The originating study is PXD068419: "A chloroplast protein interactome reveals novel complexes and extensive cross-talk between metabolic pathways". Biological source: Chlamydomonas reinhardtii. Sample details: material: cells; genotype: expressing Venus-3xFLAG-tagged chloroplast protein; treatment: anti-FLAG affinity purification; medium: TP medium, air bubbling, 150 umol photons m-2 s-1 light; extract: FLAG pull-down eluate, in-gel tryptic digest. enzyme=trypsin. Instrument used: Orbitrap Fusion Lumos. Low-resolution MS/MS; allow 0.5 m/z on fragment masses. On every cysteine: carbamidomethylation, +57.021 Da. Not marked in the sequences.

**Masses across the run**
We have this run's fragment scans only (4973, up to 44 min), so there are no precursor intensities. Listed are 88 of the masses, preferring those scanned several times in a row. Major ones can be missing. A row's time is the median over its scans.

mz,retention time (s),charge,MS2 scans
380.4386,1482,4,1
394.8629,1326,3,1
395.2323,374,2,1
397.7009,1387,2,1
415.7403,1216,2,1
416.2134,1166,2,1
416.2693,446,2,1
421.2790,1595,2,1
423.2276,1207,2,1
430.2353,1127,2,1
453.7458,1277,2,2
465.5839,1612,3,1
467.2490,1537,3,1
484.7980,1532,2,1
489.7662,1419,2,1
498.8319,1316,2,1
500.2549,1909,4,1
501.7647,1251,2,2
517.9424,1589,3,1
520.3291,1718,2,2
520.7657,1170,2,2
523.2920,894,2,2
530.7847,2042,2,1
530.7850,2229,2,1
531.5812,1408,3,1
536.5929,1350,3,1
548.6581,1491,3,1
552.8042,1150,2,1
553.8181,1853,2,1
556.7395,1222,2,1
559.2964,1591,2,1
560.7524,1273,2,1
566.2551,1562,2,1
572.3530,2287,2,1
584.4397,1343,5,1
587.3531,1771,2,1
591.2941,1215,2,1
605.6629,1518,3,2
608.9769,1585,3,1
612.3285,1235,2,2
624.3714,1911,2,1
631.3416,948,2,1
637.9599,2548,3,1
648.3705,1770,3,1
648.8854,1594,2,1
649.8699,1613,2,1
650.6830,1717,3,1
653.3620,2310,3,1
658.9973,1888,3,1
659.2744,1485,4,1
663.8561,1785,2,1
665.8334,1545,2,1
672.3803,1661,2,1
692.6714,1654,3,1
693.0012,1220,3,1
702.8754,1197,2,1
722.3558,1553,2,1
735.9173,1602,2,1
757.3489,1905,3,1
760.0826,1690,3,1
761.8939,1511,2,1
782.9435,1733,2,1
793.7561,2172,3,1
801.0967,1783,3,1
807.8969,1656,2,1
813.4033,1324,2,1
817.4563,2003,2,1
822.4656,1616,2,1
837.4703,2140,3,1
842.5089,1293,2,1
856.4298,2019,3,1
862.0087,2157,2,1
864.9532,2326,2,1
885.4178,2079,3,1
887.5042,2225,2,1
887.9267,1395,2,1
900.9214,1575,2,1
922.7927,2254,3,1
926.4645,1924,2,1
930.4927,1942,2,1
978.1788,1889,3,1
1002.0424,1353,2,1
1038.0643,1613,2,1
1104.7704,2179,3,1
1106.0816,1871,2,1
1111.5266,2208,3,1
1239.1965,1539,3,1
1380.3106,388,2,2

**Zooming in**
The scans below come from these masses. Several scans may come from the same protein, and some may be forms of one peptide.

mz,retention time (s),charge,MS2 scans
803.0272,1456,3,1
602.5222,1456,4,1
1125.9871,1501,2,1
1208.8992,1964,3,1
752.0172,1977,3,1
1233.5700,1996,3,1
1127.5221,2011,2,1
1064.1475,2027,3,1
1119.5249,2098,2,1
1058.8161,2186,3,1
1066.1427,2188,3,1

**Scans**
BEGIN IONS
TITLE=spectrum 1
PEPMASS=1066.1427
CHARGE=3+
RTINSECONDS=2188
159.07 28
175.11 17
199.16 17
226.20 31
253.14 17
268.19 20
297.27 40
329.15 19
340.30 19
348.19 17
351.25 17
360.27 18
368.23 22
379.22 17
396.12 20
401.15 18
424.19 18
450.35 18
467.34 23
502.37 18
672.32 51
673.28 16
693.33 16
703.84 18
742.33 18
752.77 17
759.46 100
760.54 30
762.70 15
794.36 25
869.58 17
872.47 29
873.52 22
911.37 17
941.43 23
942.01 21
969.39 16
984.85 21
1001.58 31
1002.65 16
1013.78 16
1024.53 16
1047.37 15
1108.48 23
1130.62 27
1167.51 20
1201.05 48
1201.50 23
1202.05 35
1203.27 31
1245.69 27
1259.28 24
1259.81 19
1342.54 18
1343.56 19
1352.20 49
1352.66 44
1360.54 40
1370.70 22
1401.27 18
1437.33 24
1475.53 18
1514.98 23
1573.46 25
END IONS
Peak assignments: 175.11 = y1, 360.27 = y4, 502.37 = y6, 672.32 = y8, 759.46 = y9, 872.47 = y10, 1001.58 = y11, 1130.62 = y12, 1245.69 = y13, 1360.54 = y14, 1475.53 = y15, 1201.05 = y23^2, 1401.27 = y26^2, 396.12 = b5, 742.33 = y9-NH3, 297.27 = a4, 368.23 = a5, 467.34 = a6, 159.07 = imm(W), 673.28 = y8 iso1, 760.54 = y9 iso1, 1002.65 = y11 iso1
Interpretation: AVGPAVWDWMSDIAAEDDDEEISAVAAGGAR with a sodium ion in place of a proton (+21.982 Da); the site is not settled (0.40) / another sequence or form (0.60)
From: Uncharacterized protein (CHLRE_16g659950v5, A8J8M5), if the peptide is right

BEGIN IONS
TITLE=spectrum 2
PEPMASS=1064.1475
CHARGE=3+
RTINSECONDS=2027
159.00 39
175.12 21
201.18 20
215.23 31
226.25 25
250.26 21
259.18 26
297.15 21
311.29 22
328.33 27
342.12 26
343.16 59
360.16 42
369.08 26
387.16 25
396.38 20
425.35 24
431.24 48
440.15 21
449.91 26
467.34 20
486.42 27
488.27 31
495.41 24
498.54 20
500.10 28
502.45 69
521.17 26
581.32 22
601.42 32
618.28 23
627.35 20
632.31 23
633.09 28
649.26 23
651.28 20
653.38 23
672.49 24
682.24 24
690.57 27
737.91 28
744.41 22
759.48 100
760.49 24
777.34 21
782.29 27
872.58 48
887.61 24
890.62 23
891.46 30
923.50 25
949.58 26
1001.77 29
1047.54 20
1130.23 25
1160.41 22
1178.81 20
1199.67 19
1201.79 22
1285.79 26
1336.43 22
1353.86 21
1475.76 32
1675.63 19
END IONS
Peak assignments: 175.12 = y1, 360.16 = y4, 431.24 = y5, 502.45 = y6, 601.42 = y7, 672.49 = y8, 759.48 = y9, 872.58 = y10, 1475.76 = y15, 396.38 = b5, 495.41 = b6, 1160.41 = b21^2, 467.34 = a6, 159.00 = imm(W), 760.49 = y9 iso1
Interpretation: AVGPAVWDWM[Oxidation]SDIAAEDDDEEISAVAAGGAR (0.90)
From: Uncharacterized protein (CHLRE_16g659950v5, A8J8M5)

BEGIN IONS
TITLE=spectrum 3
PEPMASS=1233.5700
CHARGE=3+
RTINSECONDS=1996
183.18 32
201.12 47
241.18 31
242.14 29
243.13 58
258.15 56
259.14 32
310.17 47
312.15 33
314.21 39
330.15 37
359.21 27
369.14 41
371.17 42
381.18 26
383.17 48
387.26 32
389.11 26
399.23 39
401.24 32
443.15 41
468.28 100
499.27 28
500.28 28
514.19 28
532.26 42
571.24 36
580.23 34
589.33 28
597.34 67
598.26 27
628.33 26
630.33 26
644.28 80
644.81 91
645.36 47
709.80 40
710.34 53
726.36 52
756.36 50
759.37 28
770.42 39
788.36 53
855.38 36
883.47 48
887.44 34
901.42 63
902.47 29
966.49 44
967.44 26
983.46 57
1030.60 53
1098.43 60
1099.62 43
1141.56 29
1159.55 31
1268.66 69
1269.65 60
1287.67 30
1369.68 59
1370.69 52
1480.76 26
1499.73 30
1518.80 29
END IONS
Peak assignments: 310.17 = y2, 468.28 = y4, 597.34 = y5, 726.36 = y6, 855.38 = y7, 983.46 = y8, 1098.43 = y9, 1268.66 = y11, 1369.68 = y12, 201.12 = b2, 330.15 = b3, 401.24 = b4, 532.26 = b5, 788.36 = b7, 901.42 = b8, 1030.60 = b9, 1159.55 = b10, 1287.67 = b11, 644.28 = b11^2, 709.80 = b12^2, 759.37 = b13^2, 1480.76 = y13-H2O, 312.15 = b3-H2O, 383.17 = b4-H2O, 514.19 = b5-H2O, 770.42 = b7-H2O, 883.47 = b8-H2O, 1499.73 = b13-H2O, 598.26 = y5 iso1, 902.47 = b8 iso1, 1099.62 = y9 iso1, 1269.65 = y11 iso1, 1370.69 = y12 iso1
Interpretation: EAEAMKQIEEQMVLEAELQETGLDQEEEGTYK (0.99)
From: Uncharacterized protein (CHLRE_16g659950v5, A8J8M5)

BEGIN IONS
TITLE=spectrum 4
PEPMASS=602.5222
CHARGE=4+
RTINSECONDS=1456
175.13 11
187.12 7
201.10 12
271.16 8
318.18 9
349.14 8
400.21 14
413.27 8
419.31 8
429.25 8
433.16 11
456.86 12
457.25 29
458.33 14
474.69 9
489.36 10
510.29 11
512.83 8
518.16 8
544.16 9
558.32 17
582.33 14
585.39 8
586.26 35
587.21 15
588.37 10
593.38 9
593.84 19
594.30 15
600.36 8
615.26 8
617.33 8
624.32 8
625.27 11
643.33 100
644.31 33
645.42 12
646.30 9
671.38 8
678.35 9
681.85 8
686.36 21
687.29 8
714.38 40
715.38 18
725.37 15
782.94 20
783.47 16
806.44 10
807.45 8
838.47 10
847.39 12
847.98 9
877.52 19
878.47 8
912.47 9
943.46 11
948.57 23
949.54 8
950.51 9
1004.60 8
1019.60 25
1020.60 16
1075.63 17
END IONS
Peak assignments: 349.14 = y3, 175.13 = y3^2, 678.35 = y6, 806.44 = y7, 877.52 = y8, 948.57 = y9, 1019.60 = y10, 510.29 = y10^2, 624.32 = y12^2, 681.85 = y13^2, 725.37 = y14^2, 782.94 = y15^2, 847.39 = y16^2, 1004.60 = y20^2, 271.16 = b3, 400.21 = b4, 457.25 = b5, 586.26 = b6, 643.33 = b7, 714.38 = b8, 625.27 = b7-H2O, 429.25 = a5, 558.32 = a6, 587.21 = b6 iso1, 644.31 = b7 iso1, 715.38 = b8 iso1, 878.47 = y8 iso1, 949.54 = y9 iso1, 1020.60 = y10 iso1
Interpretation: RGGEGEGAEDSDDIAAAKEAEAMK (0.99)
From: Uncharacterized protein (CHLRE_16g659950v5, A8J8M5)

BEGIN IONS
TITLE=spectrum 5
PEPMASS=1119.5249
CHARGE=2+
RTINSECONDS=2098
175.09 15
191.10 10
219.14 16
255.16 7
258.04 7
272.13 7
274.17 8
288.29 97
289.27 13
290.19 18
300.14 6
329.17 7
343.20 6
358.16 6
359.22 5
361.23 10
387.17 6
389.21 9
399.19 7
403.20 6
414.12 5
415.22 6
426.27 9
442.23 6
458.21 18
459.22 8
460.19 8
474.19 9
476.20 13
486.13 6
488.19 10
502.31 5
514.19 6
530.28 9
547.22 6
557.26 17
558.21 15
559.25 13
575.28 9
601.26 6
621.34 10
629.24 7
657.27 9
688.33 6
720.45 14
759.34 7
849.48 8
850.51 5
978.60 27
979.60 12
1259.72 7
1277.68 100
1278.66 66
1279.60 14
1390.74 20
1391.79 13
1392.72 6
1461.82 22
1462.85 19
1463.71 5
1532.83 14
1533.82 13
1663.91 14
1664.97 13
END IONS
Peak assignments: 175.09 = y1, 288.29 = y2, 403.20 = y3, 474.19 = y4, 621.34 = y5, 720.45 = y6, 849.48 = y7, 978.60 = y8, 1277.68 = y11, 1390.74 = y12, 1461.82 = y13, 1532.83 = y14, 1663.91 = y15, 219.14 = b2, 290.19 = b3, 361.23 = b4, 476.20 = b5, 575.28 = b6, 1259.72 = y11-H2O, 272.13 = b3-H2O, 343.20 = b4-H2O, 458.21 = b5-H2O, 557.26 = b6-H2O, 688.33 = b7-H2O, 759.34 = b8-H2O, 191.10 = a2, 547.22 = a6, 979.60 = y8 iso1, 1278.66 = y11 iso1, 1391.79 = y12 iso1, 1462.85 = y13 iso1, 1533.82 = y14 iso1, 1664.97 = y15 iso1
Interpretation: SMAADVMAALPSDEEVFADLR (0.99)
From: Uncharacterized protein (CHLRE_16g659950v5, A8J8M5)

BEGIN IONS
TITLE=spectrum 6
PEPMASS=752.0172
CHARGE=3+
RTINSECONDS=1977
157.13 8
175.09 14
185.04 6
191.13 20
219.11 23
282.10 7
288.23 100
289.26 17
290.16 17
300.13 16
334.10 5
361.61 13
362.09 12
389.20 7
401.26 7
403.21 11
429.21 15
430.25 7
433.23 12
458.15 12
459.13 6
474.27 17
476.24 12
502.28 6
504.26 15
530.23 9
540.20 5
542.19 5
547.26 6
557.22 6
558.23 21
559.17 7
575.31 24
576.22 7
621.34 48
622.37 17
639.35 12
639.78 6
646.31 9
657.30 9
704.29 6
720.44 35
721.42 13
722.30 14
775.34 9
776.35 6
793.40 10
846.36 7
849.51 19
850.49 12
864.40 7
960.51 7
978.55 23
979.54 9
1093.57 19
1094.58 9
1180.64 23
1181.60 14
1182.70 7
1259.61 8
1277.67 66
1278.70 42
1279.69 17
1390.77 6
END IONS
Against scan 5, the neutral mass is about 15.99 Da heavier. Recurring here: that scan's y3, y4, y5, y6, y7, y8, y11 and y12.
Peak assignments: 175.09 = y1, 288.23 = y2, 403.21 = y3, 474.27 = y4, 621.34 = y5, 720.44 = y6, 849.51 = y7, 978.55 = y8, 1093.57 = y9, 1180.64 = y10, 1277.67 = y11, 1390.77 = y12, 219.11 = b2, 476.24 = b5, 575.31 = b6, 722.30 = b7, 793.40 = b8, 864.40 = b9, 157.13 = y1-H2O, 960.51 = y8-H2O, 1259.61 = y11-H2O, 458.15 = b5-H2O, 557.22 = b6-H2O, 704.29 = b7-H2O, 775.34 = b8-H2O, 846.36 = b9-H2O, 191.13 = a2, 576.22 = b6 iso1, 622.37 = y5 iso1, 721.42 = y6 iso1, 850.49 = y7 iso1, 979.54 = y8 iso1, 1094.58 = y9 iso1, 1181.60 = y10 iso1, 1278.70 = y11 iso1
Interpretation: SMAADVM[Oxidation]AALPSDEEVFADLR (0.99)
From: Uncharacterized protein (CHLRE_16g659950v5, A8J8M5)

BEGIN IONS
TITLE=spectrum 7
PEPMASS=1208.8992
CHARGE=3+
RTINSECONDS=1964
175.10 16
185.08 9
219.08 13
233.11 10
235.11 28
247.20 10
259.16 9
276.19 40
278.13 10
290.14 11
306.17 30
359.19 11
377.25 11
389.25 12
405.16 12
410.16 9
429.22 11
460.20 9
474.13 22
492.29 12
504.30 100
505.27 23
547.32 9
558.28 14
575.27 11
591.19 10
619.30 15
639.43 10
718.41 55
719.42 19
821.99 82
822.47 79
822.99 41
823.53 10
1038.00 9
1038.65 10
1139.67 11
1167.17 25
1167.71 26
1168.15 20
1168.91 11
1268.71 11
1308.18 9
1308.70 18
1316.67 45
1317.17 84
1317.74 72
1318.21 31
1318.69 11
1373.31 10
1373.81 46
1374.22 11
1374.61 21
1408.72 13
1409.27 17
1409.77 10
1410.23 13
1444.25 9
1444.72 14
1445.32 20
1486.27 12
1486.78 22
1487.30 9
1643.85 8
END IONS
Peak assignments: 175.10 = y1, 276.19 = y2, 405.16 = y3, 504.30 = y4, 619.30 = y5, 718.41 = y6, 821.99 = y14^2, 1038.00 = y18^2, 1167.17 = y20^2, 1316.67 = y23^2, 1373.31 = y24^2, 1408.72 = y25^2, 1444.25 = y26^2, 235.11 = b2, 306.17 = b3, 377.25 = b4, 492.29 = b5, 591.19 = b6, 259.16 = y2-NH3, 359.19 = b4-H2O, 474.13 = b5-H2O, 1445.32 = b27-H2O^2, 278.13 = a3, 505.27 = y4 iso1, 719.42 = y6 iso1
Interpretation: SM[Oxidation]AADVM[Oxidation]AALPSDEEVFADLRNANLQDVDVETR (0.99)
From: Uncharacterized protein (CHLRE_16g659950v5, A8J8M5)

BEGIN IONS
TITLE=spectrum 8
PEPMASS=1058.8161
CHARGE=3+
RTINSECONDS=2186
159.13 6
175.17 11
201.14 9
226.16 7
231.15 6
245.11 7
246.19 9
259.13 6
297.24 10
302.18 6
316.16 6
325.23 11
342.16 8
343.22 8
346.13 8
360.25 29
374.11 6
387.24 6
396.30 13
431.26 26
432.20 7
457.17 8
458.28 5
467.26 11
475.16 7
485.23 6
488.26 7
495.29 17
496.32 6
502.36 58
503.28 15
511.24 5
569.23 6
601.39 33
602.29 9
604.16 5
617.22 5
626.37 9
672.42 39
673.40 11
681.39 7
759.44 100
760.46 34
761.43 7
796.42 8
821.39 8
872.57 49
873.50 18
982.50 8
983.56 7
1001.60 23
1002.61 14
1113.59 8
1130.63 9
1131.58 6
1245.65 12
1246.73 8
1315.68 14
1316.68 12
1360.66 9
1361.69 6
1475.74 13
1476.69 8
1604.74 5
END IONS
Compared with scan 2, this peptide measures about 15.99 Da lighter. The peaks in common include scan 2's y4, y5, y6, y7, y8, y9, y10 and y15.
Peak assignments: 175.17 = y1, 246.19 = y2, 360.25 = y4, 431.26 = y5, 502.36 = y6, 601.39 = y7, 672.42 = y8, 759.44 = y9, 872.57 = y10, 1001.60 = y11, 1130.63 = y12, 1245.65 = y13, 1360.66 = y14, 1475.74 = y15, 1604.74 = y16, 325.23 = b4, 396.30 = b5, 495.29 = b6, 681.39 = b7, 796.42 = b8, 982.50 = b9, 1113.59 = b10, 1315.68 = b12, 342.16 = y4-H2O, 343.22 = y4-NH3, 485.23 = y6-NH3, 297.24 = a4, 467.26 = a6, 159.13 = imm(W), 432.20 = y5 iso1, 496.32 = b6 iso1, 503.28 = y6 iso1, 602.29 = y7 iso1, 673.40 = y8 iso1, 760.46 = y9 iso1, 873.50 = y10 iso1, 1002.61 = y11 iso1, 1131.58 = y12 iso1, 1246.73 = y13 iso1, 1316.68 = b12 iso1, 1361.69 = y14 iso1, 1476.69 = y15 iso1
Interpretation: AVGPAVWDWMSDIAAEDDDEEISAVAAGGAR (0.99)
From: Uncharacterized protein (CHLRE_16g659950v5, A8J8M5)

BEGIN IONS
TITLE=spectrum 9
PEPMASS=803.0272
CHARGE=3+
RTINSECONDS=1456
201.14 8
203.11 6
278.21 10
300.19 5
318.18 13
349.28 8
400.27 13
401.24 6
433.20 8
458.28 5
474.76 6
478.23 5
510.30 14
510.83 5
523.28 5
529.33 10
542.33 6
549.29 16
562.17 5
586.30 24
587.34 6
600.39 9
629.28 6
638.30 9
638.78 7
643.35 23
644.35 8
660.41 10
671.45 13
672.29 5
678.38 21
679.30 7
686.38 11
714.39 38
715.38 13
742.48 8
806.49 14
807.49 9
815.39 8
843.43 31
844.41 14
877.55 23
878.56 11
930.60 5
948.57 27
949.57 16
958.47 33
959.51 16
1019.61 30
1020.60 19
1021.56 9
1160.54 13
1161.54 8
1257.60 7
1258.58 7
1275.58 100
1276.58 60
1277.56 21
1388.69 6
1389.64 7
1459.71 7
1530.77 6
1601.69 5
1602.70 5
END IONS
The same neutral mass as scan 4, at another charge and at about the same time. Recurring here: scan 4's b8, y3, y6, y7, y8, y9, y10 and y10^2.
Peak assignments: 278.21 = y2, 349.28 = y3, 478.23 = y4, 549.29 = y5, 678.38 = y6, 806.49 = y7, 877.55 = y8, 948.57 = y9, 474.76 = y9^2, 1019.61 = y10, 510.30 = y10^2, 400.27 = b4, 586.30 = b6, 643.35 = b7, 714.39 = b8, 843.43 = b9, 958.47 = b10, 523.28 = b11^2, 1160.54 = b12, 1275.58 = b13, 638.30 = b13^2, 1388.69 = b14, 1459.71 = b15, 1530.77 = b16, 1601.69 = b17, 660.41 = y6-H2O, 1257.60 = b13-H2O, 1258.58 = b13-NH3, 629.28 = b13-H2O^2, 815.39 = a9, 587.34 = b6 iso1, 644.35 = b7 iso1, 679.30 = y6 iso1, 715.38 = b8 iso1, 807.49 = y7 iso1, 844.41 = b9 iso1, 878.56 = y8 iso1, 949.57 = y9 iso1, 959.51 = b10 iso1, 1020.60 = y10 iso1, 1161.54 = b12 iso1, 1276.58 = b13 iso1, 1602.70 = b17 iso1
Interpretation: RGGEGEGAEDSDDIAAAKEAEAMK (0.99)
From: Uncharacterized protein (CHLRE_16g659950v5, A8J8M5)

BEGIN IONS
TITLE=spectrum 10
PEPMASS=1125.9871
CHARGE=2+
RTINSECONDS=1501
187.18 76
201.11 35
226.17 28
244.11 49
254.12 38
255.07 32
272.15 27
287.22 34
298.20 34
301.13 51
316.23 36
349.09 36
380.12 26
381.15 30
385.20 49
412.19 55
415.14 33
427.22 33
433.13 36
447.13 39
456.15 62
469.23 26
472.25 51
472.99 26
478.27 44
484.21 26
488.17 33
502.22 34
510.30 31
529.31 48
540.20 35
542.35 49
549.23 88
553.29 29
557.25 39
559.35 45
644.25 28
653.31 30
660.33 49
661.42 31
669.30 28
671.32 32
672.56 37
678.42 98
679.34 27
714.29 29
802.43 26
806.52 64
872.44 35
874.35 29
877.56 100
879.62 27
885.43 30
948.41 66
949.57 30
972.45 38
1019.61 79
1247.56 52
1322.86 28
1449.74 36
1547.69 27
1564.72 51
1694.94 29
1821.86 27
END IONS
Compared with scan 4, the neutral mass is about 156.10 Da lighter. Shared peaks include scan 4's y3, y6, y7, y8, y9 and y10. Moved by the same mass: that scan's b4 to 244.11 (b3 here), b5 to 301.13 (b4 here).
Peak assignments: 349.09 = y3, 478.27 = y4, 549.23 = y5, 678.42 = y6, 806.52 = y7, 877.56 = y8, 948.41 = y9, 1019.61 = y10, 1247.56 = y12, 1449.74 = y14, 1564.72 = y15, 1821.86 = y18, 244.11 = b3, 301.13 = b4, 802.43 = b9, 1547.69 = y15-NH3, 226.17 = b3-H2O, 412.19 = b5-H2O, 469.23 = b6-H2O, 540.20 = b7-H2O, 669.30 = b8-H2O, 679.34 = y6 iso1, 949.57 = y9 iso1
Interpretation: GGEGEGAEDSDDIAAAKEAEAMK (0.99)
From: Uncharacterized protein (CHLRE_16g659950v5, A8J8M5)

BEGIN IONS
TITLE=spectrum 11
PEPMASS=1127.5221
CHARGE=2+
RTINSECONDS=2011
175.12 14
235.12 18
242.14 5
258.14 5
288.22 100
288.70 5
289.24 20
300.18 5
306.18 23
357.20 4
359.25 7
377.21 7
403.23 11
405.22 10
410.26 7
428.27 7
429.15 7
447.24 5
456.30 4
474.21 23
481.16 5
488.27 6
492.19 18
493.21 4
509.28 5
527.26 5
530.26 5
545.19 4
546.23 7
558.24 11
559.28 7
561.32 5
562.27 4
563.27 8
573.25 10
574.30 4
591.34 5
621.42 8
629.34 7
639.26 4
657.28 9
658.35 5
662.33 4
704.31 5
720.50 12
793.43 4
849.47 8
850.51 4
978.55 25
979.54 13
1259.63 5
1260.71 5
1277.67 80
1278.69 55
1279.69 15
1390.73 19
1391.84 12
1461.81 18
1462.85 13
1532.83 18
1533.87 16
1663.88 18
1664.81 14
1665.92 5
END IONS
The same neutral mass as scan 6, in a different charge state. A modification may sit on another residue here, which would move the fragments between the two sites. Recurring here: that scan's y2, y3, y5, y6, y7, y8, y11 and y12.
Peak assignments: 175.12 = y1, 288.22 = y2, 403.23 = y3, 621.42 = y5, 720.50 = y6, 849.47 = y7, 978.55 = y8, 1277.67 = y11, 639.26 = y11^2, 1390.73 = y12, 1461.81 = y13, 1532.83 = y14, 1663.88 = y15, 235.12 = b2, 306.18 = b3, 377.21 = b4, 492.19 = b5, 591.34 = b6, 793.43 = b8, 456.30 = y4-H2O, 1260.71 = y11-NH3, 359.25 = b4-H2O, 474.21 = b5-H2O, 573.25 = b6-H2O, 704.31 = b7-H2O, 563.27 = a6, 493.21 = b5 iso1, 850.51 = y7 iso1, 979.54 = y8 iso1, 1278.69 = y11 iso1, 1391.84 = y12 iso1, 1462.85 = y13 iso1, 1533.87 = y14 iso1, 1664.81 = y15 iso1
Interpretation: SM[Oxidation]AADVMAALPSDEEVFADLR (0.99)
From: Uncharacterized protein (CHLRE_16g659950v5, A8J8M5)

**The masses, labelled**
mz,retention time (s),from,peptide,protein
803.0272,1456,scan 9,RGGEGEGAEDSDDIAAAKEAEAMK,Uncharacterized protein (A8J8M5)
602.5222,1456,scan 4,RGGEGEGAEDSDDIAAAKEAEAMK,Uncharacterized protein (A8J8M5)
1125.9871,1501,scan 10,GGEGEGAEDSDDIAAAKEAEAMK,Uncharacterized protein (A8J8M5)
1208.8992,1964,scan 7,SM[Oxidation]AADVM[Oxidation]AALPSDEEVFADLRNANLQDVDVETR,Uncharacterized protein (A8J8M5)
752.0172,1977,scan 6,SMAADVM[Oxidation]AALPSDEEVFADLR,Uncharacterized protein (A8J8M5)
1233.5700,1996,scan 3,EAEAMKQIEEQMVLEAELQETGLDQEEEGTYK,Uncharacterized protein (A8J8M5)
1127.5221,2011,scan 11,SM[Oxidation]AADVMAALPSDEEVFADLR,Uncharacterized protein (A8J8M5)
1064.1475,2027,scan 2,AVGPAVWDWM[Oxidation]SDIAAEDDDEEISAVAAGGAR,Uncharacterized protein (A8J8M5)
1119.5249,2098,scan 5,SMAADVMAALPSDEEVFADLR,Uncharacterized protein (A8J8M5)
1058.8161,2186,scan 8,AVGPAVWDWMSDIAAEDDDEEISAVAAGGAR,Uncharacterized protein (A8J8M5)
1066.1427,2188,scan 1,AVGPAVWDWMSDIAAEDDDEEISAVAAGGAR with a sodium ion in place of a proton (+21.982 Da); the site is not settled (only a guess),"Uncharacterized protein (A8J8M5), if the peptide is right"

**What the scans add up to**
- Scans 2, 3, 4, 5, 6, 7, 8, 9, 10 and 11: 6 peptides of Uncharacterized protein (CHLRE_16g659950v5, A8J8M5). These scans cover residues 148-261 of its 673 residues. Scan 1 may belong here too.